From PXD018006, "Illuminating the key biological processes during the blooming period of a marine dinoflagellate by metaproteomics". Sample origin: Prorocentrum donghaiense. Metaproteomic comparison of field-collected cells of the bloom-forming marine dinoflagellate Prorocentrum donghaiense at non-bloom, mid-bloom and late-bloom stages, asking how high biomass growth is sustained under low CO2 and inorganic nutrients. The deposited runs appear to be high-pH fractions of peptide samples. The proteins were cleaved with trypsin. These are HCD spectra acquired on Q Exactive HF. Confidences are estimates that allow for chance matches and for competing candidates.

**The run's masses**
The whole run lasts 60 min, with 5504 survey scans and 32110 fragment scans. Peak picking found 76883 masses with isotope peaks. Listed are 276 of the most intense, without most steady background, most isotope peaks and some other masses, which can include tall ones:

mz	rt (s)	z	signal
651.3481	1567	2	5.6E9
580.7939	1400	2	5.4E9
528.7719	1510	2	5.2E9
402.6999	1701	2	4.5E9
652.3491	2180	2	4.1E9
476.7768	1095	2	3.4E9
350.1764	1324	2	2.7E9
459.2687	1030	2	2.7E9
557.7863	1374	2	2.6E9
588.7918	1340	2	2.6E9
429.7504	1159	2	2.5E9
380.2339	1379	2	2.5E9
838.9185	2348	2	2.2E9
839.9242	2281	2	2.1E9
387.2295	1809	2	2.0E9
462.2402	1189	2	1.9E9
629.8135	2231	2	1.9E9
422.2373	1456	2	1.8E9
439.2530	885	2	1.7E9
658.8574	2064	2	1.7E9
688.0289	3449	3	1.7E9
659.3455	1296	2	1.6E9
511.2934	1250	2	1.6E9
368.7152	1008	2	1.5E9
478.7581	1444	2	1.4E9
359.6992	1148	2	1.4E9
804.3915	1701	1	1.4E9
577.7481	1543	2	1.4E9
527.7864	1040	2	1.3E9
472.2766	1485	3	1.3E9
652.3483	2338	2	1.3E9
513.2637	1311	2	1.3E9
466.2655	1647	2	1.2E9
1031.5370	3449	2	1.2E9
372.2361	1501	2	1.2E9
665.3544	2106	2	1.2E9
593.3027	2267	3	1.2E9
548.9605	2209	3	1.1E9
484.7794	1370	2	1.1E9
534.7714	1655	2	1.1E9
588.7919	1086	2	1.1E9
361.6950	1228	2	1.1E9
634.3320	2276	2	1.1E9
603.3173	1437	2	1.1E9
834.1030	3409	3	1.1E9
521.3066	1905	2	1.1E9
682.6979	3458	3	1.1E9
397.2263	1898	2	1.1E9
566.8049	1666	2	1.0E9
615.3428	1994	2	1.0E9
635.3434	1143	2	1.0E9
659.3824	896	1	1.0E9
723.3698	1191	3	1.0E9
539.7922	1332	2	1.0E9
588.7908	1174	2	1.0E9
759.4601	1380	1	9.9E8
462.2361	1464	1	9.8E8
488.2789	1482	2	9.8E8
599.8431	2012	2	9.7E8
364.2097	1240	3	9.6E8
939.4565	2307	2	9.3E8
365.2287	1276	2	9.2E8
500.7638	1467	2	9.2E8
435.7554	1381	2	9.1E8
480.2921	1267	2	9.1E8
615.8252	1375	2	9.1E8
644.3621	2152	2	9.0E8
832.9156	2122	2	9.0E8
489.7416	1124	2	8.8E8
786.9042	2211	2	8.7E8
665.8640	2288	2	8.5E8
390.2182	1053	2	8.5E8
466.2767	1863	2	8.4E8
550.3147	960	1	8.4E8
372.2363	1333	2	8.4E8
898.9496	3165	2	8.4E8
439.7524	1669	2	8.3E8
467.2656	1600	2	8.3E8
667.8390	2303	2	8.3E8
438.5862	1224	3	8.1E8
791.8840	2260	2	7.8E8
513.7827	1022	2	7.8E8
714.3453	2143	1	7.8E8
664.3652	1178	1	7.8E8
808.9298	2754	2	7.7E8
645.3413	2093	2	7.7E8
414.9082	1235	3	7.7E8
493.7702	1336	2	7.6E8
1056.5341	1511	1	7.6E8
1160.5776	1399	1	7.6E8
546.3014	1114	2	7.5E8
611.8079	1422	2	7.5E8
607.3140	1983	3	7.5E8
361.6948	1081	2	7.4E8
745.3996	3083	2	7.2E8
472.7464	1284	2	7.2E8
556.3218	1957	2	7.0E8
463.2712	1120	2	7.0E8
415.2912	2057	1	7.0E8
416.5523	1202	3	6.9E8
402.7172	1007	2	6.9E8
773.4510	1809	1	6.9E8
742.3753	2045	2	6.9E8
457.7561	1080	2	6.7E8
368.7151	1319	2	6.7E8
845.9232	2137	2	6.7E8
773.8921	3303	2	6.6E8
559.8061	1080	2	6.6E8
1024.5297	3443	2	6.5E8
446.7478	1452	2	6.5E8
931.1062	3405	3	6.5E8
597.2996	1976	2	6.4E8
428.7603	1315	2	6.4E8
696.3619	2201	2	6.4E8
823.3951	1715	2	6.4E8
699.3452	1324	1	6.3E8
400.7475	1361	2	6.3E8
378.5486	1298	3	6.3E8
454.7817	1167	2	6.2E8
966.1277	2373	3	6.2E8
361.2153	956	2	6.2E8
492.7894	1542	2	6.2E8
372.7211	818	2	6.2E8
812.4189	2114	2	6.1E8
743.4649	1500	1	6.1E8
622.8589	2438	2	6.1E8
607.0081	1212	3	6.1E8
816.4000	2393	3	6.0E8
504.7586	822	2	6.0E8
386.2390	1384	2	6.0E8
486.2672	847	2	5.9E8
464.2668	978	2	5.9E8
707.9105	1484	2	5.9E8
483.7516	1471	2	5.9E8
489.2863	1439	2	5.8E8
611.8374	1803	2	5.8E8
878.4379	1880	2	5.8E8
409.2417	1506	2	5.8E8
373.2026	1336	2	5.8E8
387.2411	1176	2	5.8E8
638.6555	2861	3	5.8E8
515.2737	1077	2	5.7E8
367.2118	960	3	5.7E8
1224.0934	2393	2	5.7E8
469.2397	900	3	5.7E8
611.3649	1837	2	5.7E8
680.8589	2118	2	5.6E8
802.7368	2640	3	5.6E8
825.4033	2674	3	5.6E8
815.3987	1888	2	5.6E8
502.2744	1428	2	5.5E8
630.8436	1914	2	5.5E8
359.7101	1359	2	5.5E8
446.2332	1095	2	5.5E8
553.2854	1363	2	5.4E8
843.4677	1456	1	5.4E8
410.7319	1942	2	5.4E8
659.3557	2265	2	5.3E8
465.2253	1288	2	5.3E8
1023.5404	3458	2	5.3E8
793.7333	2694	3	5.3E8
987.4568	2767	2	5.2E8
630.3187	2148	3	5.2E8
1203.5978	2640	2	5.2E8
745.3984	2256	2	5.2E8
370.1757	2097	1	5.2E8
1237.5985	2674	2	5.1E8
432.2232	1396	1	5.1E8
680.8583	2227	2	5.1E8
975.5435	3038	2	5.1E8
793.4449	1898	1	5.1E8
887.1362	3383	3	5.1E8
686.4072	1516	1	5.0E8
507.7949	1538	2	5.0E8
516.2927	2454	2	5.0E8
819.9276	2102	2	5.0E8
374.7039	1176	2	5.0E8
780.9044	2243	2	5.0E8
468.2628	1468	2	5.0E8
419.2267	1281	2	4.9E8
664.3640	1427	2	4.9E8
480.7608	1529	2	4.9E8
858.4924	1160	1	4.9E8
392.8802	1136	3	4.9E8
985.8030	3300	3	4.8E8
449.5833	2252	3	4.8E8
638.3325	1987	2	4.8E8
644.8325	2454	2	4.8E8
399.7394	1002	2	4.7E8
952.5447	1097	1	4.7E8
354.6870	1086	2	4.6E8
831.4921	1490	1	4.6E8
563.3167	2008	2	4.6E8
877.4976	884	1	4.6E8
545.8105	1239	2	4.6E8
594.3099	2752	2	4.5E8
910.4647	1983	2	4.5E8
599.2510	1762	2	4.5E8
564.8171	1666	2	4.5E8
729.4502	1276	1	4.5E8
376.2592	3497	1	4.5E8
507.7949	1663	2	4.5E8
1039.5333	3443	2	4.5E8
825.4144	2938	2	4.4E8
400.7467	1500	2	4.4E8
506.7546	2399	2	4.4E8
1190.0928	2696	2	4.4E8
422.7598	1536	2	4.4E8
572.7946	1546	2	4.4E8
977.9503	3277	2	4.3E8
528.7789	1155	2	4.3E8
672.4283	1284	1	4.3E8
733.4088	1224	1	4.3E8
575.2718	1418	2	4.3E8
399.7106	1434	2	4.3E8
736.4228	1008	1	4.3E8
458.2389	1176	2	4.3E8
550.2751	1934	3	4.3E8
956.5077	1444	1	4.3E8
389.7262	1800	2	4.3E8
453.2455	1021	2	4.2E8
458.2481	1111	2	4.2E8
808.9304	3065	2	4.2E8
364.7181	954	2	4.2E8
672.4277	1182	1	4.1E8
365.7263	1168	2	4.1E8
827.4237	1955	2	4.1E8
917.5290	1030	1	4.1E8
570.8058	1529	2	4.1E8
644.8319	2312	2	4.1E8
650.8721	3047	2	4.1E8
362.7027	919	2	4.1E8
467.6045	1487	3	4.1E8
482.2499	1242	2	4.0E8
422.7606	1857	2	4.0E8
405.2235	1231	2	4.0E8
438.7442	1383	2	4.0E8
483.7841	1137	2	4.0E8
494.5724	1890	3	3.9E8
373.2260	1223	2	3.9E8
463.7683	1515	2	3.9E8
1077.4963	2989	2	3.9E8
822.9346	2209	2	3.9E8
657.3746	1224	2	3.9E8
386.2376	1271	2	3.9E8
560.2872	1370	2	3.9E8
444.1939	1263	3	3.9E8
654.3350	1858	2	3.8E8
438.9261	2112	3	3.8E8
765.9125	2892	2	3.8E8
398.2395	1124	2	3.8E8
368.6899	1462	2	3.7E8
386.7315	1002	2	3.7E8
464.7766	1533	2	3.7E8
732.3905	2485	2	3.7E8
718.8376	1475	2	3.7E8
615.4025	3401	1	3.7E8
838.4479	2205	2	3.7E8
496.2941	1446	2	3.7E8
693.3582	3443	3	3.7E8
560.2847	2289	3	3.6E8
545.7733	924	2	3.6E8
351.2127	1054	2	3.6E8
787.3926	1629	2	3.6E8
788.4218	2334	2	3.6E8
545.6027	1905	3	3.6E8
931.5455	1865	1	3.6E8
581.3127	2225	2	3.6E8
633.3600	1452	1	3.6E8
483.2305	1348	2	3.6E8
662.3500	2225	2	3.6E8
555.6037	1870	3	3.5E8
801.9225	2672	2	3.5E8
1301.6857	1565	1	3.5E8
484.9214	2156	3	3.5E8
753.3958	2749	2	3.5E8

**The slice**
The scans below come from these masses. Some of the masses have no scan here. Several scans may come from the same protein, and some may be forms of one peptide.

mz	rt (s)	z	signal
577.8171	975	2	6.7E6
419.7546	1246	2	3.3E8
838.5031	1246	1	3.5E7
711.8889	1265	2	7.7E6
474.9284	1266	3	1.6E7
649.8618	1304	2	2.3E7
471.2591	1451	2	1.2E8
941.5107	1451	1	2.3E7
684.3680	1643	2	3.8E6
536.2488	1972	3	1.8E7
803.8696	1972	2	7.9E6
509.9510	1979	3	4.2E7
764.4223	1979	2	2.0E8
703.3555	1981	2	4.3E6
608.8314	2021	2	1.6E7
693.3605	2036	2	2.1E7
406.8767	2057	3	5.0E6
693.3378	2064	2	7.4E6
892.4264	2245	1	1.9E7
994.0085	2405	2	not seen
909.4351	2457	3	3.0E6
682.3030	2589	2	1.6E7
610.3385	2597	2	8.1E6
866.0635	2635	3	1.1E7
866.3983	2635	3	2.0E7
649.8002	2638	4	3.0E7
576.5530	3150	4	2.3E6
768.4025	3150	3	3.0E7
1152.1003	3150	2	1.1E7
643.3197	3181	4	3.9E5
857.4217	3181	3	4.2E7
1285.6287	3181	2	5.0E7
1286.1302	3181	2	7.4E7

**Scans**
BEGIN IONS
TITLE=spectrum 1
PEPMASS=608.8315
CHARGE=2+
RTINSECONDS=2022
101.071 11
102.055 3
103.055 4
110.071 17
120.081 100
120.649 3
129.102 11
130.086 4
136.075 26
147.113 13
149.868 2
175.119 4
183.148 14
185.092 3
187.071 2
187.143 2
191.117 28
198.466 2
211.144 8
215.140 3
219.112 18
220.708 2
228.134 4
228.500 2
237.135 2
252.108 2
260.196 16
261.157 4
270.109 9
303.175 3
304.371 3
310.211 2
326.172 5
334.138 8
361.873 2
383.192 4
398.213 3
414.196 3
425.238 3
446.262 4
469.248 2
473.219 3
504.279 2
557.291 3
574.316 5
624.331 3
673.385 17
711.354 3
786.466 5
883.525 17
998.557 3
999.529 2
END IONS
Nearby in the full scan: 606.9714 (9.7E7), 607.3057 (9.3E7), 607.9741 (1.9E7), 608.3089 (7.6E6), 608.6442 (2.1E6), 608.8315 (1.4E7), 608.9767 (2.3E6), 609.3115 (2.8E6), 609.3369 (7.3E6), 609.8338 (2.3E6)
Sequences that fit:
1. FADPIVQADIK [0.99]
Source protein: Heat shock protein 70 (PCOR1329_LOCUS22529, A0ABN9RQZ7, Prorocentrum cordatum)
Labelled peaks:
101.071	immonium Q
120.081	immonium F
129.102	y1-H2O
130.086	y1-NH3
147.113	y1
183.148	internal PI-CO
187.071	internal AD
191.117	a2
211.144	internal PI
219.112	b2
228.134	internal VQ
260.196	y2
310.211	internal PIV
326.172	internal DPI
334.138	b3
414.196	internal VQAD
425.238	internal DPIV
446.262	y4
557.291	y5-NH3
574.316	y5
624.331	internal PIVQAD
673.385	y6
786.466	y7
883.525	y8
998.557	y9

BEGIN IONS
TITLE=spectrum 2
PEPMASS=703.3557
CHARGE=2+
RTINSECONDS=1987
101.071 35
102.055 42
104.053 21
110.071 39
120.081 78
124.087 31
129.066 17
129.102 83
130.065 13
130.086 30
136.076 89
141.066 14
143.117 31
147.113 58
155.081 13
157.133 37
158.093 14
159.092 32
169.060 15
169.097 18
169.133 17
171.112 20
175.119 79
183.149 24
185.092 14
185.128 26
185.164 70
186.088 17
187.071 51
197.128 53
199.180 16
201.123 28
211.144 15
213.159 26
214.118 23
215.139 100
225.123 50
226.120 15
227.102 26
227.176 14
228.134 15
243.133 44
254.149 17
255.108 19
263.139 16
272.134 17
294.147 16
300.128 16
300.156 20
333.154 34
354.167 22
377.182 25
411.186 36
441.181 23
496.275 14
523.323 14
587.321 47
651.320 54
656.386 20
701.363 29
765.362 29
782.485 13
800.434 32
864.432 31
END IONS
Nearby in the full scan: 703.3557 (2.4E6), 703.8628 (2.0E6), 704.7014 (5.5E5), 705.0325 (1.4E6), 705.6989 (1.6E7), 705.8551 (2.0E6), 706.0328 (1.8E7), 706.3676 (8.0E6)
Sequences that fit:
1. ELEGIVNPIM(+15.99)M(+15.99)K [0.99]
Source protein: Heat shock protein 70 (PCOR1329_LOCUS22529, A0ABN9RQZ7, Prorocentrum cordatum)
Labelled peaks:
102.055	a1
104.053	immonium M
129.102	y1-H2O
130.086	y1-NH3
147.113	y1
215.139	a2
225.123	b2-H2O
243.133	b2
294.147	y2
300.156	internal LEG
354.167	b3-H2O
377.182	y3-CH4SO
411.186	b4-H2O
441.181	y3
587.321	y5-CH4SO
651.320	y5
701.363	y6-CH4SO
765.362	y6
800.434	y7-CH4SO
864.432	y7

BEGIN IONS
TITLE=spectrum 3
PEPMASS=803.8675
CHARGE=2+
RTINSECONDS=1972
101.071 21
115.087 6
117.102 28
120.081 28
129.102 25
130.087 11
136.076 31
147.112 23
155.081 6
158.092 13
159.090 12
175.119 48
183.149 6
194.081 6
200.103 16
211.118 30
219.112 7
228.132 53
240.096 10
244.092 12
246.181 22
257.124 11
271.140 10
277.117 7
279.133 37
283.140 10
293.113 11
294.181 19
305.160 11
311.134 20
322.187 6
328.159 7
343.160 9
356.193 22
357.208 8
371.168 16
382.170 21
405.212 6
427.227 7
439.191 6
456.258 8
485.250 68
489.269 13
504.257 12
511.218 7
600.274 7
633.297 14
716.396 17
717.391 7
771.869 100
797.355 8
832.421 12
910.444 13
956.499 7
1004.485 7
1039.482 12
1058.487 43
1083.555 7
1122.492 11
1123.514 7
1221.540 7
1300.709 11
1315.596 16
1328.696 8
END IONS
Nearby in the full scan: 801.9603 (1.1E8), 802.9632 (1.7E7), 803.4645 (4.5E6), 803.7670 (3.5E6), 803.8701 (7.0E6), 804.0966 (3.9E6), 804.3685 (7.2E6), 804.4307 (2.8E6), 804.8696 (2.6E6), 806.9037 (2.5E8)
Sequences that fit:
1. ARFEELNM(+15.99)DYFR [0.95]
Source protein: Heat shock protein 70 (PCOR1329_LOCUS22529, A0ABN9RQZ7, Prorocentrum cordatum)
Labelled peaks:
120.081	immonium F
136.076	immonium Y
158.092	y1-NH3
175.119	y1
211.118	b2-NH3
305.160	y2-NH3
322.187	y2
485.250	y3
504.257	b4
600.274	y4
633.297	b5
771.869	p-CH4SO 2+
797.355	y6-CH4SO
910.444	y7-CH4SO
1039.482	y8-CH4SO
1058.487	b9-CH4SO
1122.492	b9
1315.596	y10-CH4SO

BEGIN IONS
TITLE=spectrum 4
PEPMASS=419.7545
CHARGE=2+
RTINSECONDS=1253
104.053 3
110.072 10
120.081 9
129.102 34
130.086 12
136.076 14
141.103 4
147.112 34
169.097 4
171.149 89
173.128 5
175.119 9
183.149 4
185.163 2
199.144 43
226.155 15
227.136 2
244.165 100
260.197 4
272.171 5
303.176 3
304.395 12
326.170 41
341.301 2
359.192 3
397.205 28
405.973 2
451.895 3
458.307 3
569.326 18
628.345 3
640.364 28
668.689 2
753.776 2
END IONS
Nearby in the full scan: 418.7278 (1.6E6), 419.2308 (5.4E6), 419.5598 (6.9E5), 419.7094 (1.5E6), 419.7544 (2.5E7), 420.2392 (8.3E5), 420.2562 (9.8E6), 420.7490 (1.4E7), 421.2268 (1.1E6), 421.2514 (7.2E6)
Sequences that fit:
1. VVAPLDPK [0.98]
Source protein: Tudor-knot domain-containing protein (PCOR1329_LOCUS38817, A0ABN9TGN2, Prorocentrum cordatum)
Labelled peaks:
129.102	y1-H2O
130.086	y1-NH3
141.103	internal AP-CO
147.112	y1
169.097	internal AP
171.149	a2
199.144	b2
226.155	y2-H2O
227.136	y2-NH3
244.165	y2
326.170	internal PLD
359.192	y3
397.205	internal APLD
569.326	y5
640.364	y6

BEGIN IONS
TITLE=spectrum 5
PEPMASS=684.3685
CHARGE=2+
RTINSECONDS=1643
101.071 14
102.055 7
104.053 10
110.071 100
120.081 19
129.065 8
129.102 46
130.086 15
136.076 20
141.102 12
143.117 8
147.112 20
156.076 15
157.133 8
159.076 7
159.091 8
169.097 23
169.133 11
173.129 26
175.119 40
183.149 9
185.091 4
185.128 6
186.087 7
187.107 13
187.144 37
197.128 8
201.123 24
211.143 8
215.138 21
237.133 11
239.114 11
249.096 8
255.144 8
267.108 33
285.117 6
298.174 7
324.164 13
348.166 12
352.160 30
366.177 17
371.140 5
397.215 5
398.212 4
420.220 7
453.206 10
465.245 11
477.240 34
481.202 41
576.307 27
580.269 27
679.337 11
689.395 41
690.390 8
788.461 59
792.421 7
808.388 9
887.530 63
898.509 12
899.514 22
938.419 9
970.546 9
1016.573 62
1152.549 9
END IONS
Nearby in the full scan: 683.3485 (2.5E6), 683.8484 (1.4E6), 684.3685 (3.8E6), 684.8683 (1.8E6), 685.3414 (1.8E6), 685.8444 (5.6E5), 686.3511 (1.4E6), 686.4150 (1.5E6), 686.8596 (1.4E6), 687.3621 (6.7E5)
Sequences that fit:
1. N(+0.98)VHEVVLVGGSTR [0.98]
Source protein: Heat shock protein 70 (PCOR1329_LOCUS22529, A0ABN9RQZ7, Prorocentrum cordatum)
Labelled peaks:
102.055	immonium E
110.071	immonium H
175.119	y1
187.107	a2
237.133	internal VH
239.114	internal HE-CO
249.096	internal HE-H2O
267.108	internal HE
324.164	a3
348.166	internal VHE-H2O
352.160	b3
366.177	internal VHE
420.220	y4
453.206	a4
465.245	internal VHEV
477.240	y5
481.202	b4
576.307	y6
580.269	b5
679.337	b6
689.395	y7
788.461	y8
792.421	b7
887.530	y9
1016.573	y10

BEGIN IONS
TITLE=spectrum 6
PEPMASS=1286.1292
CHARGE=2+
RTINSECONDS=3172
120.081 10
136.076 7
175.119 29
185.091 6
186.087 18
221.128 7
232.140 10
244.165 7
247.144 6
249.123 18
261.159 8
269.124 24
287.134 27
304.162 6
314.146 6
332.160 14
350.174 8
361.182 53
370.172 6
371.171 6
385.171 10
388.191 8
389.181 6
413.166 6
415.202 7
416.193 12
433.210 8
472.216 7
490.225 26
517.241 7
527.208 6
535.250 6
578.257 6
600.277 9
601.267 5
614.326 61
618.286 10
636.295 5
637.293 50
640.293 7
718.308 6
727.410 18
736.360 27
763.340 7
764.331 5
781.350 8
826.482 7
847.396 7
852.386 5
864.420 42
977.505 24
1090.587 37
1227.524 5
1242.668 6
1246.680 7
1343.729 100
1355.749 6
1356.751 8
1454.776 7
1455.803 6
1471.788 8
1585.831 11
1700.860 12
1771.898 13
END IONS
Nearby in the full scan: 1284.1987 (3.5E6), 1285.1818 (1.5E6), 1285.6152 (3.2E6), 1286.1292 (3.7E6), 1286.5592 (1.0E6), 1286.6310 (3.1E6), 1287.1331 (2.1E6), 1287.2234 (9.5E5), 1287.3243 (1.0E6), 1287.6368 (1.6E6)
Sequences that fit:
1. GQTFTTYADNQPGVLIQVFEGER with an M+1 precursor [0.99]
Source protein: Heat shock protein 70 (PCOR1329_LOCUS22529, A0ABN9RQZ7, Prorocentrum cordatum)
Labelled peaks:
120.081	immonium F
136.076	immonium Y
175.119	y1
186.087	b2
221.128	internal TF-CO
247.144	internal VF
249.123	internal TF
269.124	b3-H2O
287.134	b3
304.162	y2
332.160	internal TFT-H2O
350.174	internal TFT
361.182	y3
416.193	b4-H2O
433.210	internal VFEG
472.216	y4-H2O
490.225	y4
517.241	b5-H2O
535.250	b5
618.286	b6-H2O
636.295	b6
637.293	y5
736.360	y6
781.350	b7-H2O
847.396	y7-NH3
852.386	b8-H2O
864.420	y7
977.505	y8
1090.587	y9
1227.524	b11
1246.680	y11
1343.729	y12
1471.788	y13
1585.831	y14
1700.860	y15
1771.898	y16

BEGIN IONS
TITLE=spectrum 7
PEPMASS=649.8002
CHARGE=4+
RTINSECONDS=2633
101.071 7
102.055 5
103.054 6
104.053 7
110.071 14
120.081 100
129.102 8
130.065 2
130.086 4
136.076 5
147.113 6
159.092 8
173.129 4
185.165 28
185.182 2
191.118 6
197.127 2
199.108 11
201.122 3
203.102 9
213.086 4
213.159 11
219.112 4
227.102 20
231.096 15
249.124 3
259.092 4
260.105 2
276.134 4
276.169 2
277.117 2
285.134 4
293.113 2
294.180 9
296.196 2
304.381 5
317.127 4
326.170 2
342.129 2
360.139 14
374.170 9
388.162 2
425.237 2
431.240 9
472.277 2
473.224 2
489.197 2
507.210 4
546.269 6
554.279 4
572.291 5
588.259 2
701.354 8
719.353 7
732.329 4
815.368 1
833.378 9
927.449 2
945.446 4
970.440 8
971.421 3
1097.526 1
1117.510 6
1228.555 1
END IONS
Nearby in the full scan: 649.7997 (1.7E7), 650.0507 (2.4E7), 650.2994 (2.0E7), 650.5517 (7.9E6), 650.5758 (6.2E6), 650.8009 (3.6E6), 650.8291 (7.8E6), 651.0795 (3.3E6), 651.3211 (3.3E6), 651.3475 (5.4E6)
Sequences that fit:
1. VLTEEFPEFAGMQFHTADDHFK [0.99]
Source protein: Tudor-knot domain-containing protein (PCOR1329_LOCUS38817, A0ABN9TGN2, Prorocentrum cordatum)
Labelled peaks:
101.071	immonium Q
102.055	immonium E
104.053	immonium M
110.071	immonium H
120.081	immonium F
129.102	y1-H2O
130.086	y1-NH3
147.113	y1
185.165	a2
191.118	internal FA-CO
199.108	internal PE-CO
203.102	internal TE-CO
213.086	internal TE-H2O
213.159	b2
219.112	internal FA
227.102	internal PE
231.096	internal TE
249.124	internal EF-CO
259.092	internal EE
260.105	internal MQ
276.134	internal QF
276.169	y2-H2O
277.117	internal EF
285.134	internal FH
294.180	y2
296.196	b3-H2O
317.127	internal GMQ
342.129	internal TEE-H2O
360.139	internal TEE
374.170	internal EFP
388.162	internal AGMQ
425.237	b4-H2O
431.240	y3
473.224	internal LTEE
507.210	internal TEEF
546.269	y4
554.279	b5-H2O
572.291	b5
701.354	b6-H2O
719.353	b6
732.329	y6
815.368	y7-H2O
833.378	y7
927.449	b8-H2O
945.446	b8
970.440	y8
1117.510	y9
1228.555	y10-NH3

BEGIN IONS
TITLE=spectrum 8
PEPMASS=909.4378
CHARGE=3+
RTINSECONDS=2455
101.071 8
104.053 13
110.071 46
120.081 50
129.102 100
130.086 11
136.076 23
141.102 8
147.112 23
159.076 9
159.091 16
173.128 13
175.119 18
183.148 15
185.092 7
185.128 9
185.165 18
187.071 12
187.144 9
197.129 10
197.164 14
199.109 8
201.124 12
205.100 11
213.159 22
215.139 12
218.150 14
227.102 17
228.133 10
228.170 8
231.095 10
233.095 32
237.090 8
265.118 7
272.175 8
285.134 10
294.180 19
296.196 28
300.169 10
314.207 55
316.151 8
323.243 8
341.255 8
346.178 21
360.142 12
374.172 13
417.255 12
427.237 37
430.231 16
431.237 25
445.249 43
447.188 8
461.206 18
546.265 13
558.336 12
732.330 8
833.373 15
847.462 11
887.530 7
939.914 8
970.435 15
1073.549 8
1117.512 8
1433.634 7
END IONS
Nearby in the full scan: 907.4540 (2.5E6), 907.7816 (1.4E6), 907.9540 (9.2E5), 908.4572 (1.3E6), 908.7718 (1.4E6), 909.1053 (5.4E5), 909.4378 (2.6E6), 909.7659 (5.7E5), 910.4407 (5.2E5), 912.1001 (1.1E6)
Sequences that fit:
1. KVLTEEFPEFAGMQFHTADDHFK with an M+2 precursor [0.98]
Source protein: Tudor-knot domain-containing protein (PCOR1329_LOCUS38817, A0ABN9TGN2, Prorocentrum cordatum)
Labelled peaks:
101.071	immonium Q
104.053	immonium M
110.071	immonium H
120.081	immonium F
129.102	y1-H2O
130.086	y1-NH3
147.112	y1
228.170	b2
294.180	y2
296.196	internal VLT-H2O
314.207	internal VLT
323.243	b3-H2O
341.255	b3
360.142	internal TEE
374.172	internal EFP
431.237	y3
546.265	y4
732.330	y6
833.373	y7
847.462	b7
970.435	y8
1073.549	b9
1117.512	y9
1433.634	y12

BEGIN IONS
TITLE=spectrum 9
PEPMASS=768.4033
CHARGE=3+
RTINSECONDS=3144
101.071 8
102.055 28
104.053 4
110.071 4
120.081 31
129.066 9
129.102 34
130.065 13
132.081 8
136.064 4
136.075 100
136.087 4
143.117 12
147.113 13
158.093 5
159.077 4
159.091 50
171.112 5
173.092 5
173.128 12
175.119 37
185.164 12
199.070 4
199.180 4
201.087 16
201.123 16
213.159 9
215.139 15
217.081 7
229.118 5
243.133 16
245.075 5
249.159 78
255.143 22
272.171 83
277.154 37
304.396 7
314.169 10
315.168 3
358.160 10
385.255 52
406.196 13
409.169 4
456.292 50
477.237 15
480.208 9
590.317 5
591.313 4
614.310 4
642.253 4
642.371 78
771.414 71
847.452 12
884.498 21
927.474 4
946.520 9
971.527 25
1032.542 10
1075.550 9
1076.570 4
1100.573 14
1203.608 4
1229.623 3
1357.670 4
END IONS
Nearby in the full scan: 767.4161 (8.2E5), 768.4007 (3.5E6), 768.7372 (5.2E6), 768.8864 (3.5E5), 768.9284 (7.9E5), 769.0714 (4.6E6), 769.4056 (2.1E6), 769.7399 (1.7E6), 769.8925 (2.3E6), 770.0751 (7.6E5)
Sequences that fit:
1. YLEAVKE(+14.02)VEGAESLEWALPR [0.45]
2. YLEAVK(+14.02)EVEGAESLEWALPR [0.30]
Source protein: Tudor-knot domain-containing protein (PCOR1329_LOCUS38817, A0ABN9TGN2, Prorocentrum cordatum), if the peptide is right
Labelled peaks, taking the likeliest candidate:
101.071	internal GA-CO
102.055	immonium E
129.066	internal GA
136.075	immonium Y
143.117	internal AV-CO
158.093	y1-NH3
159.091	immonium W
171.112	internal AV
173.092	internal EA-CO
173.128	internal SL-CO
175.119	y1
199.070	internal ES-H2O
201.087	internal EA
201.123	internal SL
215.139	internal LE-CO
217.081	internal ES
229.118	internal VE
243.133	internal LE
249.159	a2
255.143	y2-NH3
272.171	y2
277.154	b2
314.169	internal LEA
385.255	y3
406.196	b3
456.292	y4
477.237	b4
642.371	y5
771.414	y6
847.452	b7
884.498	y7
946.520	b8
971.527	y8
1100.573	y9
1357.670	y12

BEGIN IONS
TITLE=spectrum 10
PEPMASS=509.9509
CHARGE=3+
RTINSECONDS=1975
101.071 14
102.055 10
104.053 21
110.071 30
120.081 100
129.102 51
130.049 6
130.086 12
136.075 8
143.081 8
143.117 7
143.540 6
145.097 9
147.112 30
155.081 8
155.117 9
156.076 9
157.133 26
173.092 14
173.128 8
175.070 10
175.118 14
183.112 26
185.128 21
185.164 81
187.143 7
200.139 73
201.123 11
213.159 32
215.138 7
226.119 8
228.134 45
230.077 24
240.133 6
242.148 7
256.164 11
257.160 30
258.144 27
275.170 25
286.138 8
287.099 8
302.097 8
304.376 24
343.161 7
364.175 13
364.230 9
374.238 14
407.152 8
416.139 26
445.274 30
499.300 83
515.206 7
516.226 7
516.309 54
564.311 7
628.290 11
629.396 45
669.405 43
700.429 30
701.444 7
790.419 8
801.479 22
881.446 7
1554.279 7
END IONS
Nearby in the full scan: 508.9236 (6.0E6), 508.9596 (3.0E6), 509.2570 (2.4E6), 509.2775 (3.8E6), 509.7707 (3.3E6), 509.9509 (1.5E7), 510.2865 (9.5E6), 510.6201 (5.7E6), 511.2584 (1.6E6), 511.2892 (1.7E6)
Sequences that fit:
1. VINDGEVTALAAVQK [0.99]
Source protein: a variant or close relative of Tudor-knot domain-containing protein (PCOR1329_LOCUS38817, A0ABN9TGN2, Prorocentrum cordatum)
Labelled peaks:
101.071	immonium Q
102.055	immonium E
129.102	y1-H2O
130.086	y1-NH3
147.112	y1
185.164	a2
213.159	b2
242.148	internal AAV
256.164	internal ALA
257.160	y2-H2O
258.144	y2-NH3
275.170	y2
286.138	internal GEV
287.099	internal NDG
302.097	internal DGE
343.161	internal IND
374.238	y3
416.139	internal NDGE
445.274	y4
516.309	y5
628.290	b6
629.396	y6
700.429	y7
801.479	y8

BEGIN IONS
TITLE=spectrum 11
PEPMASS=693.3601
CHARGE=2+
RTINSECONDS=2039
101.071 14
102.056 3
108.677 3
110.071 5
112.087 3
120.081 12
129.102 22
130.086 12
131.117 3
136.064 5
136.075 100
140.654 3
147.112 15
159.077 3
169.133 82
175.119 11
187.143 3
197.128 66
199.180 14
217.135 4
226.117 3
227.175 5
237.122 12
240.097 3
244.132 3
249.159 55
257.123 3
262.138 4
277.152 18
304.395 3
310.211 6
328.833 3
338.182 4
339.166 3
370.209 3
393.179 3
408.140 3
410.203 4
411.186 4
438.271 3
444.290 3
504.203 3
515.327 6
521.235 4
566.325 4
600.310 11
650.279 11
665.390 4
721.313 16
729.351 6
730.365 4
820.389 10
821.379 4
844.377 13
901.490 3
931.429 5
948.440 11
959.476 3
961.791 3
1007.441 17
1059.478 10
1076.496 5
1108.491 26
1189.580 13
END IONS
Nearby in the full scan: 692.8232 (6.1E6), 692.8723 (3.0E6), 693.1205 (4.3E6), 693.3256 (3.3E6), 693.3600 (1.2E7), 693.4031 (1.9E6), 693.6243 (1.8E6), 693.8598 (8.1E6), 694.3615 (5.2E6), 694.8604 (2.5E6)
Sequences that fit:
1. PVLQQVAEQMDK [0.99]
Source protein: COP9 signalosome complex subunit 4 (PCOR1329_LOCUS59250, A0ABN9VM39, Prorocentrum cordatum)
Labelled peaks:
101.071	immonium Q
102.056	immonium E
129.102	y1-H2O
130.086	y1-NH3
147.112	y1
169.133	a2
197.128	b2
244.132	y2-H2O
262.138	y2
310.211	b3
370.209	internal LQQ
393.179	y3
438.271	b4
504.203	y4-NH3
521.235	y4
566.325	b5
650.279	y5
665.390	b6
721.313	y6
820.389	y7
948.440	y8
1059.478	y9-NH3
1076.496	y9
1189.580	y10

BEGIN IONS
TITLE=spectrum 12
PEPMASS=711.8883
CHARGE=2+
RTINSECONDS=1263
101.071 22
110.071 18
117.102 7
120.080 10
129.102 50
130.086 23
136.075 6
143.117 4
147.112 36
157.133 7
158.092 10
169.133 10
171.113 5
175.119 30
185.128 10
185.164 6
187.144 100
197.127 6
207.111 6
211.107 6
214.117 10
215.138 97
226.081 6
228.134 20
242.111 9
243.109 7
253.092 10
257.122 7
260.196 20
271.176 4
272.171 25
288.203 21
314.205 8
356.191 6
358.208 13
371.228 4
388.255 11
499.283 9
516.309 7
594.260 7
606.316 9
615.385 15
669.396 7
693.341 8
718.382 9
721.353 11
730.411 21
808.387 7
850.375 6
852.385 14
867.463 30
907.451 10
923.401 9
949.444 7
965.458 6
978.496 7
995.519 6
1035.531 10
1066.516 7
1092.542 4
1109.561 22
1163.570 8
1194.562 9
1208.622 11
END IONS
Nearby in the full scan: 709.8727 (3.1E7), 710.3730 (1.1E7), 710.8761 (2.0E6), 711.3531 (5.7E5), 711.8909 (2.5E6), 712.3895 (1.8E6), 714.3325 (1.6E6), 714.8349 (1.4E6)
Sequences that fit:
1. TLVNQHDVQQLK [0.99]
Source protein: COP9 signalosome complex subunit 4 (PCOR1329_LOCUS59250, A0ABN9VM39, Prorocentrum cordatum)
Labelled peaks:
101.071	immonium Q
110.071	immonium H
129.102	y1-H2O
130.086	y1-NH3
147.112	y1
187.144	a2
197.127	b2-H2O
214.117	internal VN
215.138	b2
228.134	internal VQ
243.109	internal NQ
253.092	internal HD
257.122	internal QQ
260.196	y2
314.205	b3
356.191	internal VQQ
371.228	y3-NH3
388.255	y3
499.283	y4-NH3
516.309	y4
615.385	y5
730.411	y6
808.387	b7
867.463	y7
907.451	b8
978.496	y8-NH3
995.519	y8
1035.531	b9
1092.542	y9-NH3
1109.561	y9
1163.570	b10
1208.622	y10

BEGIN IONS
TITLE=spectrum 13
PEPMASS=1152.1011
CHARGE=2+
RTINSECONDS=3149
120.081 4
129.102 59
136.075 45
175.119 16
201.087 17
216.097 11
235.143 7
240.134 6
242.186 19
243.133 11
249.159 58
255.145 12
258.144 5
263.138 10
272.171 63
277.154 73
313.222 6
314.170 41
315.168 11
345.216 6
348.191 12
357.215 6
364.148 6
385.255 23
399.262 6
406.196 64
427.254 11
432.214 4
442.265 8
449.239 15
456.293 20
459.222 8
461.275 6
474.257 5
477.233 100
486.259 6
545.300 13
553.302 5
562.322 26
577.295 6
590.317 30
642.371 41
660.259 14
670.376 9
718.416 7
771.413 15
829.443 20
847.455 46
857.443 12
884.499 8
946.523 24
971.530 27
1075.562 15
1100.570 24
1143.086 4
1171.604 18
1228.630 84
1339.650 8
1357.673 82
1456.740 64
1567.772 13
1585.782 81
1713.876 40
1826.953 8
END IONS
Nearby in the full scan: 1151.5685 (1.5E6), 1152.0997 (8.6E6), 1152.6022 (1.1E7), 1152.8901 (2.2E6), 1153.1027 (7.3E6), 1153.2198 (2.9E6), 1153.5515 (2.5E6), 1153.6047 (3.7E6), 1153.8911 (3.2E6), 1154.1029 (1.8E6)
Sequences that fit:
1. YLEAVKEVADAETLEWALPR [0.99]
Source protein: a variant or close relative of Tudor-knot domain-containing protein (PCOR1329_LOCUS38817, A0ABN9TGN2, Prorocentrum cordatum)
Labelled peaks:
136.075	immonium Y
175.119	y1
249.159	a2
255.145	y2-NH3
272.171	y2
277.154	b2
314.170	internal LEA
357.215	internal VKE
385.255	y3
406.196	b3
449.239	a4
456.293	y4
459.222	b4-H2O
477.233	b4
642.371	y5
771.413	y6
884.499	y7
1100.570	b10-H2O
1143.086	p-H2O 2+
1171.604	b11-H2O
1826.953	y16

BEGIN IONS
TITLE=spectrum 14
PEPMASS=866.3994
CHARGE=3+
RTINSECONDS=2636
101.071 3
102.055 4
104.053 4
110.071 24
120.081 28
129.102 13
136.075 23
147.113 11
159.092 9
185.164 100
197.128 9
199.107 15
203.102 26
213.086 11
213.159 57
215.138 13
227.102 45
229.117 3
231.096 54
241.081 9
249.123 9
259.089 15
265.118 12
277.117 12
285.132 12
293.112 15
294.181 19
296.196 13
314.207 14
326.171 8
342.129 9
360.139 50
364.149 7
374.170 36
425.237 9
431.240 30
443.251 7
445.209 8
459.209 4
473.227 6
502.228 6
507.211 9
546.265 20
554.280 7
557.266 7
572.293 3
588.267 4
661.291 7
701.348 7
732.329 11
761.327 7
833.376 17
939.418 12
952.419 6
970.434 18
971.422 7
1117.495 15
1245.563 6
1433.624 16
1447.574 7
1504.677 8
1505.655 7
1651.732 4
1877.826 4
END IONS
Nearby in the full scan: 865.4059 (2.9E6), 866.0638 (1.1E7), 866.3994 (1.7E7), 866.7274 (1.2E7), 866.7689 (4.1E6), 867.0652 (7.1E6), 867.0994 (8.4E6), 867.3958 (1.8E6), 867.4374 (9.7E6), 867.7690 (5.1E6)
Sequences that fit:
1. VLTEEFPEFAGMQFHTADDHFK with an M+1 precursor [0.99]
Source protein: Tudor-knot domain-containing protein (PCOR1329_LOCUS38817, A0ABN9TGN2, Prorocentrum cordatum)
Labelled peaks:
101.071	immonium Q
102.055	immonium E
104.053	immonium M
110.071	immonium H
120.081	immonium F
129.102	y1-H2O
147.113	y1
185.164	a2
197.128	internal LT-H2O
199.107	internal PE-CO
203.102	internal TE-CO
213.086	internal TE-H2O
213.159	b2
215.138	internal LT
227.102	internal PE
231.096	internal TE
249.123	internal EF-CO
277.117	internal EF
285.132	internal FH
294.181	y2
296.196	b3-H2O
314.207	b3
342.129	internal TEE-H2O
360.139	internal TEE
374.170	internal EFP
425.237	b4-H2O
431.240	y3
443.251	b4
445.209	internal PEFA
473.227	internal LTEE
502.228	internal PEFAG
507.211	internal TEEF
546.265	y4
554.280	b5-H2O
572.293	b5
661.291	y5
701.348	b6-H2O
732.329	y6
833.376	y7
939.418	y16 2+
952.419	y8-H2O
970.434	y8
1117.495	y9
1245.563	y10
1433.624	y12
1504.677	y13
1651.732	y14
1877.826	y16

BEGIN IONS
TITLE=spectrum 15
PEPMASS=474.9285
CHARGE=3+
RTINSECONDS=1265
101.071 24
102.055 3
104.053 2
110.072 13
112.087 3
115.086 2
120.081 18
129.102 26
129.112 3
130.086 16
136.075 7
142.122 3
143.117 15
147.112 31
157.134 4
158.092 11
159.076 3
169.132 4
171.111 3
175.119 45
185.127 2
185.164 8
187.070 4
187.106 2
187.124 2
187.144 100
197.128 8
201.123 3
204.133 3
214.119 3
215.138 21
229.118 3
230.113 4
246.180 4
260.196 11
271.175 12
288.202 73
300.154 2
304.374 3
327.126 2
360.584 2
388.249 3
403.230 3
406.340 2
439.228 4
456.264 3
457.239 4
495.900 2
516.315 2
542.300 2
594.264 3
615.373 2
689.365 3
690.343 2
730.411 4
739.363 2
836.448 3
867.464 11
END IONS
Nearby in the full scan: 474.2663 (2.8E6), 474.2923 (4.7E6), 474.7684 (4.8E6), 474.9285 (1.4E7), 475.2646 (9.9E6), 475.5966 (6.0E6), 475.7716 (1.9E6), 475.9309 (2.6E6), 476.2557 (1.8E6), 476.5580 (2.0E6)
Same neutral mass as scan 12, at another charge and at about the same time. Recurring here: that scan's b2, y1, y2, y3, y4, y5, y6 and y7.
Sequences that fit:
1. TLVNQHDVQQLK [0.99]
Source protein: COP9 signalosome complex subunit 4 (PCOR1329_LOCUS59250, A0ABN9VM39, Prorocentrum cordatum)
Labelled peaks:
101.071	immonium Q
110.072	immonium H
129.102	y1-H2O
130.086	y1-NH3
147.112	y1
187.144	a2
197.128	b2-H2O
215.138	b2
260.196	y2
388.249	y3
516.315	y4
615.373	y5
730.411	y6
867.464	y7

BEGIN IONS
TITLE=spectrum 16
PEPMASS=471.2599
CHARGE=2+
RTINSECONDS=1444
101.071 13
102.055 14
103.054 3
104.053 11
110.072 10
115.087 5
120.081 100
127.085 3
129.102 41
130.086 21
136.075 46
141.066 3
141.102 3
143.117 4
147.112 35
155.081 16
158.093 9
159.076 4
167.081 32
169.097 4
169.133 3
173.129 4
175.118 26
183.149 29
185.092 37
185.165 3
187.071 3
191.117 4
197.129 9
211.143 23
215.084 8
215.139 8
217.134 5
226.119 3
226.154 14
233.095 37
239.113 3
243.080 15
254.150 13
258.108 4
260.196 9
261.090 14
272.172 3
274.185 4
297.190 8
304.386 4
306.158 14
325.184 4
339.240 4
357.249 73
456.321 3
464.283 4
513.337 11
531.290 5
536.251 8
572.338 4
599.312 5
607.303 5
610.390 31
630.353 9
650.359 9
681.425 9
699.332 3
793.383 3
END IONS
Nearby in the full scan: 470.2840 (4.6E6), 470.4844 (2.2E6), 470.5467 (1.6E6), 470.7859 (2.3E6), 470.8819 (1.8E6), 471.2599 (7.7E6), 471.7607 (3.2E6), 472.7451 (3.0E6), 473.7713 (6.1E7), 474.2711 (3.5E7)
Sequences that fit:
1. EMAPGVPLK [0.99]
Source protein: Tudor-knot domain-containing protein (PCOR1329_LOCUS38817, A0ABN9TGN2, Prorocentrum cordatum)
Labelled peaks:
102.055	a1
104.053	immonium M
129.102	y1-H2O
130.086	y1-NH3
147.112	y1
226.119	internal APG
233.095	a2
243.080	b2-H2O
254.150	internal PGV
260.196	y2
261.090	b2
325.184	internal APGV
339.240	y3-H2O
357.249	y3
456.321	y4
464.283	internal PGVPL
513.337	y5
610.390	y6
681.425	y7

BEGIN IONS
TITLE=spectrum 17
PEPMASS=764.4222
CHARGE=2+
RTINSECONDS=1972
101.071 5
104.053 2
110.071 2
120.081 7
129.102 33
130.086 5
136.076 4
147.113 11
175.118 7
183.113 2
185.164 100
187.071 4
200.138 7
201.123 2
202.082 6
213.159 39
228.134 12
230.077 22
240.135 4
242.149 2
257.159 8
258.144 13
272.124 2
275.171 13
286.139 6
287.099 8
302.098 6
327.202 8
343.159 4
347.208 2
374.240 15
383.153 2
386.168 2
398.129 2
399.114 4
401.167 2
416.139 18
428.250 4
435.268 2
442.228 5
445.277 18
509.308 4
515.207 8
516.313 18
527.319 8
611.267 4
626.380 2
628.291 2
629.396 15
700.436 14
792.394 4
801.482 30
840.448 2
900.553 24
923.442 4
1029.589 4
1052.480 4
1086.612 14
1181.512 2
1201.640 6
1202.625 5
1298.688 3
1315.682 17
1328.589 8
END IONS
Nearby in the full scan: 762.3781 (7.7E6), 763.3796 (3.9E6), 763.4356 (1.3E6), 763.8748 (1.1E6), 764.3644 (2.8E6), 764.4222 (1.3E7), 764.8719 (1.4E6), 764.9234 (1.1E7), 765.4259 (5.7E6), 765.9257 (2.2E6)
The same neutral mass as scan 10, in a different charge state and at about the same time. Shared peaks include that scan's y1, y2, y3, y4, y5, y6, y7 and y8.
Sequences that fit:
1. VINDGEVTALAAVQK [0.99]
Source protein: a variant or close relative of Tudor-knot domain-containing protein (PCOR1329_LOCUS38817, A0ABN9TGN2, Prorocentrum cordatum)
Labelled peaks:
101.071	immonium Q
129.102	y1-H2O
130.086	y1-NH3
147.113	y1
183.113	internal VT-H2O
185.164	a2
187.071	internal GE
200.138	internal IN-CO
201.123	internal VT
202.082	internal ND-CO
213.159	b2
228.134	internal IN
230.077	internal ND
242.149	internal AAV
257.159	y2-H2O
258.144	y2-NH3
275.171	y2
286.139	internal GEV
287.099	internal NDG
302.098	internal DGE
327.202	b3
343.159	internal IND
374.240	y3
401.167	internal DGEV
416.139	internal NDGE
428.250	y4-NH3
442.228	b4
445.277	y4
516.313	y5
611.267	b6-NH3
628.291	b6
629.396	y6
700.436	y7
801.482	y8
900.553	y9
1029.589	y10
1086.612	y11
1201.640	y12
1315.682	y13

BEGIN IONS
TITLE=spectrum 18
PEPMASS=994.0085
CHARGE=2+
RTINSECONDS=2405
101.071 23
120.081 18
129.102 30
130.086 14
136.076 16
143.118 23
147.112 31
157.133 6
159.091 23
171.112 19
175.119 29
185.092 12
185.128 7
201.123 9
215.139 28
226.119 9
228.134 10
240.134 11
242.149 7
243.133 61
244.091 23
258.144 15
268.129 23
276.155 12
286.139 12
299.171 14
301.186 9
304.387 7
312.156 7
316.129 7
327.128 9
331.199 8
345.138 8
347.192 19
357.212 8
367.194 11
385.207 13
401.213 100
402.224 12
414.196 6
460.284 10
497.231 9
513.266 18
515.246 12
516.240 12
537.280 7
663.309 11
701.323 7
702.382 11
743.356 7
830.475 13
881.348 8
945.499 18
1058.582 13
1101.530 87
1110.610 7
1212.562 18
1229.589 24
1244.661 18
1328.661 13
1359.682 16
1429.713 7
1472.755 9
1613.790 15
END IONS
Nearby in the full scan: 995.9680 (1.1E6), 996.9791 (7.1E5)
Sequences that fit:
1. AVQDTLDWLDKNQLAEK [0.99]
Source protein: Heat shock protein 70 (PCOR1329_LOCUS22529, A0ABN9RQZ7, Prorocentrum cordatum)
Labelled peaks:
101.071	immonium Q
129.102	y1-H2O
130.086	y1-NH3
143.118	a2
147.112	y1
159.091	immonium W
171.112	b2
258.144	y2-H2O
276.155	y2
299.171	b3
327.128	internal QDT-H2O
345.138	internal QDT
347.192	y3
357.212	internal LDK
414.196	b4
497.231	b5-H2O
515.246	b5
702.382	y6
743.356	b7
830.475	y7
945.499	y8
1058.582	y9
1244.661	y10
1359.682	y11

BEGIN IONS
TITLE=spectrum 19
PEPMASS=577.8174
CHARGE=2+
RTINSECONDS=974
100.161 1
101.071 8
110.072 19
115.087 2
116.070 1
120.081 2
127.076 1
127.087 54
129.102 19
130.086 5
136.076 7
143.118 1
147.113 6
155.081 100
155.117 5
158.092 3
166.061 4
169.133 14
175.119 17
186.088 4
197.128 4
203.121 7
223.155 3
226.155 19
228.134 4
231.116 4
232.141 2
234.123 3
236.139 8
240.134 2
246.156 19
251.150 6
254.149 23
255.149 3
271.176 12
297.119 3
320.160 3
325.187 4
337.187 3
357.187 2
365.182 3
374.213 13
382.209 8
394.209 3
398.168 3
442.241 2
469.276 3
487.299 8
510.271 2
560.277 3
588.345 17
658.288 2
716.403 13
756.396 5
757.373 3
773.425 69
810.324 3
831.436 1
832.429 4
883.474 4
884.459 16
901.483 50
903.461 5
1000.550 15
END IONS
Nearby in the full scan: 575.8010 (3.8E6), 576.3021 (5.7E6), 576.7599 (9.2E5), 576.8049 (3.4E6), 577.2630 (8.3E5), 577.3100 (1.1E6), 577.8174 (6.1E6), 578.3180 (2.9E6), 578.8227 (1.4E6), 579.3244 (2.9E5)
Sequences that fit:
1. GPVQGQTIQAR [0.99]
Source protein: CUE domain-containing protein (PCOR1329_LOCUS31040, A0ABN9SND1, Prorocentrum cordatum)
Labelled peaks:
101.071	immonium Q
127.087	a2
155.081	b2
158.092	y1-NH3
169.133	internal PV-CO
175.119	y1
186.088	internal QG
197.128	internal PV
226.155	a3
228.134	internal VQ
236.139	b3-H2O
246.156	y2
254.149	b3
325.187	internal PVQ
357.187	y3-NH3
365.182	b4-NH3
374.213	y3
382.209	b4
442.241	y8-H2O 2+
487.299	y4
588.345	y5
716.403	y6
756.396	y7-NH3
773.425	y7
883.474	y8-H2O
884.459	y8-NH3
901.483	y8
1000.550	y9

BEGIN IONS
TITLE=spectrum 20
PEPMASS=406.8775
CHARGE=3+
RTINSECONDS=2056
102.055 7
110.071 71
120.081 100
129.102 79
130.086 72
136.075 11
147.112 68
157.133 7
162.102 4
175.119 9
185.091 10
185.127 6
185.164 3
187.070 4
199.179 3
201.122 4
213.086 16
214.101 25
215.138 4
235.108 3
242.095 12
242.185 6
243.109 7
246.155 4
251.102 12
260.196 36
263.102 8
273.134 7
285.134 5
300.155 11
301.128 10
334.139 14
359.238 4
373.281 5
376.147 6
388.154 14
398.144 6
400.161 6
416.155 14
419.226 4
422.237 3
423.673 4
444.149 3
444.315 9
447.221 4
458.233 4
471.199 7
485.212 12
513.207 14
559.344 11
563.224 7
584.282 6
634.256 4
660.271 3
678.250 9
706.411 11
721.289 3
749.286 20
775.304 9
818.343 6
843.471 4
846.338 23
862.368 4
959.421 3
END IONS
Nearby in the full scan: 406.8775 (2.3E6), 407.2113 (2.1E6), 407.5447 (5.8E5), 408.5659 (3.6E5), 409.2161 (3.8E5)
Sequences that fit:
1. PDYHFDAILK [0.99]
Source protein: Tudor-knot domain-containing protein (PCOR1329_LOCUS38817, A0ABN9TGN2, Prorocentrum cordatum)
Labelled peaks:
110.071	immonium H
120.081	immonium F
129.102	y1-H2O
130.086	y1-NH3
136.075	immonium Y
147.112	y1
157.133	internal AI-CO
185.091	a2
185.127	internal AI
187.070	internal DA
213.086	b2
235.108	internal FD-CO
242.185	y2-H2O
260.196	y2
263.102	internal FD
273.134	internal YH-CO
285.134	internal HF
300.155	internal DAI
301.128	internal YH
334.139	internal FDA
373.281	y3
376.147	b3
388.154	b6 2+
400.161	internal HFD
416.155	internal DYH
422.237	y7 2+
423.673	b7 2+
444.315	y4
447.221	internal FDAI
471.199	internal HFDA
485.212	a4
513.207	b4
559.344	y5
563.224	internal DYHF
660.271	b5
706.411	y6
775.304	b6
818.343	a7
843.471	y7
846.338	b7
959.421	b8

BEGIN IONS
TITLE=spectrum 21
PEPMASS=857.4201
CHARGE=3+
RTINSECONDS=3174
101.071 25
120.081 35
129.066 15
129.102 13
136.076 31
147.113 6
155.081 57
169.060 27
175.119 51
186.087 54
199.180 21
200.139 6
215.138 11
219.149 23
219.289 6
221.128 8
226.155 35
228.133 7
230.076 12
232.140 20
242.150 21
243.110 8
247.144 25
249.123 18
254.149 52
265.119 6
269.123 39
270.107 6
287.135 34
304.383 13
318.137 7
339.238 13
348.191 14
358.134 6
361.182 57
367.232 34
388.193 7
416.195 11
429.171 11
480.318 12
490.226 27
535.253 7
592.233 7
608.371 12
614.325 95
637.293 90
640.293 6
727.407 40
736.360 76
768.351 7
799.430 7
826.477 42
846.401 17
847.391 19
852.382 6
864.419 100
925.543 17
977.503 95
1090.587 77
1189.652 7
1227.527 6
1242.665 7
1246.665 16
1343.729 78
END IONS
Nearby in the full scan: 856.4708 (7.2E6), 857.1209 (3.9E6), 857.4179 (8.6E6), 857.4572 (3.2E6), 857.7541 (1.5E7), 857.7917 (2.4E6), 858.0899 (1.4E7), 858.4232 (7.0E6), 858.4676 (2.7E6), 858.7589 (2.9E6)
Sequences that fit:
1. GQTFTTYADNQPGVLIQVFEGER [0.99]
Source protein: Heat shock protein 70 (PCOR1329_LOCUS22529, A0ABN9RQZ7, Prorocentrum cordatum)
Labelled peaks:
101.071	immonium Q
120.081	immonium F
136.076	immonium Y
155.081	internal PG
169.060	b2-NH3
175.119	y1
186.087	b2
200.139	internal QV-CO
219.149	internal VF-CO
221.128	internal TF-CO
228.133	internal QV
230.076	internal DN
242.150	internal IQ
243.110	internal NQ
247.144	internal VF
249.123	internal TF
254.149	internal PGV
265.119	internal TY
269.123	b3-H2O
270.107	b3-NH3
287.135	b3
358.134	internal DNQ
361.182	y3
367.232	internal PGVL
416.195	b4-H2O
429.171	internal ADNQ
480.318	internal PGVLI
490.226	y4
535.253	b5
608.371	internal PGVLIQ
637.293	y5
736.360	y6
846.401	y7-H2O
847.391	y7-NH3
852.382	b8-H2O
864.419	y7
977.503	y8
1090.587	y9
1189.652	y10
1227.527	b11
1343.729	y12

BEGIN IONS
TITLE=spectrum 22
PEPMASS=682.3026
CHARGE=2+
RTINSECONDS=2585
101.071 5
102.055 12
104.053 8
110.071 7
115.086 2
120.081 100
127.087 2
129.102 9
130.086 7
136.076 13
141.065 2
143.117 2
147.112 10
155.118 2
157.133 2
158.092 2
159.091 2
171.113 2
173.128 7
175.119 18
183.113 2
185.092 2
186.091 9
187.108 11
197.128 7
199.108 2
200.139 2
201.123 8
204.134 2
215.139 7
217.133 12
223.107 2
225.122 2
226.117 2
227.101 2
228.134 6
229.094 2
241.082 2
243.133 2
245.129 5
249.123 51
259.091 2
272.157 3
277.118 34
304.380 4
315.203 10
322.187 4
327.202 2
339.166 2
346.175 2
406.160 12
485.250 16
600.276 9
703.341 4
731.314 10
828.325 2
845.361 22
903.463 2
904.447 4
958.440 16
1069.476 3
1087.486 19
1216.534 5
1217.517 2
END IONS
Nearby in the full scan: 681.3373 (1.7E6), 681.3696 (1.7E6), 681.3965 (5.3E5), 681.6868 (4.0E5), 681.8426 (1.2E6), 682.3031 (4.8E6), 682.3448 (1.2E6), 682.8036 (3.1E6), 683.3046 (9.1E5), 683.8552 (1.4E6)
Against scan 3, the neutral mass is about 243.13 Da lighter. The peaks in common include that scan's y1, y2, y3 and y4.
Sequences that fit:
1. FEELNMDYFR [0.99]
Source protein: Heat shock protein 70 (PCOR1329_LOCUS22529, A0ABN9RQZ7, Prorocentrum cordatum)
Labelled peaks:
102.055	immonium E
104.053	immonium M
120.081	immonium F
136.076	immonium Y
158.092	y1-NH3
175.119	y1
200.139	internal LN-CO
215.139	internal EL-CO
225.122	internal EL-H2O
228.134	internal LN
241.082	internal EE-H2O
243.133	internal EL
249.123	a2
259.091	internal EE
277.118	b2
322.187	y2
406.160	b3
485.250	y3
600.276	y4
731.314	y5
845.361	y6
958.440	y7
1069.476	y8-H2O
1087.486	y8
1216.534	y9

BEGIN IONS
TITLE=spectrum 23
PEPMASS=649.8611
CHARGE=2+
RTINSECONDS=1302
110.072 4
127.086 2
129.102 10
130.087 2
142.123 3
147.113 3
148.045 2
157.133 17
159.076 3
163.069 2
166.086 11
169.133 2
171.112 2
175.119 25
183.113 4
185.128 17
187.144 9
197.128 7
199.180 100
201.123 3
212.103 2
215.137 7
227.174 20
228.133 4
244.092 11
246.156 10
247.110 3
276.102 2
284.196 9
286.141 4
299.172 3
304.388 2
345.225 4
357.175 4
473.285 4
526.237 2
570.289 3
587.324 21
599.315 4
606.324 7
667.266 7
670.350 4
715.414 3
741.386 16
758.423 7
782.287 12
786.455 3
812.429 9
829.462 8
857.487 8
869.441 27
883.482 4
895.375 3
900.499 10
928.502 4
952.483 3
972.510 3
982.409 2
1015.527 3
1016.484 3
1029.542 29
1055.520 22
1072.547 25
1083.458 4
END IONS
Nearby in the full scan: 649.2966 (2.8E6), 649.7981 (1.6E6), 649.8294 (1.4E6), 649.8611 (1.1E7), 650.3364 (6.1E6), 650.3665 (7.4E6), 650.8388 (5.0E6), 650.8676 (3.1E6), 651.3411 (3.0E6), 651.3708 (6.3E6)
Sequences that fit:
1. LIGDAAK(+43.01)NQVAR [0.90]
Source protein: Heat shock protein 70 (PCOR1329_LOCUS22529, A0ABN9RQZ7, Prorocentrum cordatum)
Labelled peaks:
171.112	internal IG
175.119	y1
199.180	a2
227.174	b2
228.133	internal QV
244.092	internal GDA
246.156	y2
284.196	b3
286.141	internal IGD
299.172	internal QVA
345.225	y3
357.175	internal IGDA
473.285	y4
587.324	y5
758.423	y6
812.429	y7-NH3
829.462	y7
900.499	y8
1015.527	y9
1055.520	y10-NH3
1072.547	y10

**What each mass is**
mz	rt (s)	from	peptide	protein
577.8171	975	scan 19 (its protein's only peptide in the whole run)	GPVQGQTIQAR	CUE domain-containing protein (A0ABN9SND1) (rests on one peptide)
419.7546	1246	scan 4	VVAPLDPK	Tudor-knot domain-containing protein (A0ABN9TGN2)
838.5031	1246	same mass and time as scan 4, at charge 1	VVAPLDPK	Tudor-knot domain-containing protein (A0ABN9TGN2)
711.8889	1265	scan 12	TLVNQHDVQQLK	COP9 signalosome complex subunit 4 (A0ABN9VM39)
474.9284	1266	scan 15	TLVNQHDVQQLK	COP9 signalosome complex subunit 4 (A0ABN9VM39)
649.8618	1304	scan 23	LIGDAAK(+43.01)NQVAR	Heat shock protein 70 (A0ABN9RQZ7)
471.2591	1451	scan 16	EMAPGVPLK	Tudor-knot domain-containing protein (A0ABN9TGN2)
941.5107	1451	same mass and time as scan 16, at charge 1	EMAPGVPLK	Tudor-knot domain-containing protein (A0ABN9TGN2)
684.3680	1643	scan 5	N(+0.98)VHEVVLVGGSTR	Heat shock protein 70 (A0ABN9RQZ7)
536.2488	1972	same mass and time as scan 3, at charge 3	ARFEELNM(+15.99)DYFR	Heat shock protein 70 (A0ABN9RQZ7)
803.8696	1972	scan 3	ARFEELNM(+15.99)DYFR	Heat shock protein 70 (A0ABN9RQZ7)
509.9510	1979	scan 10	VINDGEVTALAAVQK	a variant or close relative of Tudor-knot domain-containing protein (A0ABN9TGN2)
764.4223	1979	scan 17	VINDGEVTALAAVQK	a variant or close relative of Tudor-knot domain-containing protein (A0ABN9TGN2)
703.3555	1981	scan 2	ELEGIVNPIM(+15.99)M(+15.99)K	Heat shock protein 70 (A0ABN9RQZ7)
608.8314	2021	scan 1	FADPIVQADIK	Heat shock protein 70 (A0ABN9RQZ7)
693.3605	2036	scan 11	PVLQQVAEQMDK	COP9 signalosome complex subunit 4 (A0ABN9VM39)
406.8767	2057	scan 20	PDYHFDAILK	Tudor-knot domain-containing protein (A0ABN9TGN2)
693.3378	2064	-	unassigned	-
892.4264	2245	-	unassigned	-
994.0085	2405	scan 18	AVQDTLDWLDKNQLAEK	Heat shock protein 70 (A0ABN9RQZ7)
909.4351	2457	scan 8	KVLTEEFPEFAGMQFHTADDHFK with an M+2 precursor	Tudor-knot domain-containing protein (A0ABN9TGN2)
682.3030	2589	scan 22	FEELNMDYFR	Heat shock protein 70 (A0ABN9RQZ7)
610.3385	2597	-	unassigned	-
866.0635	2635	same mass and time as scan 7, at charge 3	VLTEEFPEFAGMQFHTADDHFK	Tudor-knot domain-containing protein (A0ABN9TGN2)
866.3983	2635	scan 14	VLTEEFPEFAGMQFHTADDHFK with an M+1 precursor	Tudor-knot domain-containing protein (A0ABN9TGN2)
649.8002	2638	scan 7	VLTEEFPEFAGMQFHTADDHFK	Tudor-knot domain-containing protein (A0ABN9TGN2)
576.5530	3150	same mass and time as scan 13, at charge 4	YLEAVKEVADAETLEWALPR	a variant or close relative of Tudor-knot domain-containing protein (A0ABN9TGN2)
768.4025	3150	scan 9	YLEAVKE(+14.02)VEGAESLEWALPR (only a guess)	Tudor-knot domain-containing protein (A0ABN9TGN2), if the peptide is right
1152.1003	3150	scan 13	YLEAVKEVADAETLEWALPR	a variant or close relative of Tudor-knot domain-containing protein (A0ABN9TGN2)
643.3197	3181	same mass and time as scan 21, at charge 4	GQTFTTYADNQPGVLIQVFEGER	Heat shock protein 70 (A0ABN9RQZ7)
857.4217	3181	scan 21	GQTFTTYADNQPGVLIQVFEGER	Heat shock protein 70 (A0ABN9RQZ7)
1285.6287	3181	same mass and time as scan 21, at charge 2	GQTFTTYADNQPGVLIQVFEGER	Heat shock protein 70 (A0ABN9RQZ7)
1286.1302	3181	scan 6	GQTFTTYADNQPGVLIQVFEGER with an M+1 precursor	Heat shock protein 70 (A0ABN9RQZ7)

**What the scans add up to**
- Scans 1, 2, 3, 5, 6, 18, 21, 22 and 23: 8 peptides of Heat shock protein 70 (PCOR1329_LOCUS22529, A0ABN9RQZ7, Prorocentrum cordatum). These scans cover residues 50-61, 78-88, 302-313, 332-344, 427-449, 575-591 and 600-611 of its 648 residues.
- Scans 4, 7, 8, 10, 13, 14, 16, 17 and 20: 7 peptides of Tudor-knot domain-containing protein (PCOR1329_LOCUS38817, A0ABN9TGN2, Prorocentrum cordatum) or of its close relatives. Scan 9 may belong here too.
- Scans 11, 12 and 15: 2 peptides of COP9 signalosome complex subunit 4 (PCOR1329_LOCUS59250, A0ABN9VM39, Prorocentrum cordatum). These scans cover residues 33-44 and 63-74 of its 400 residues.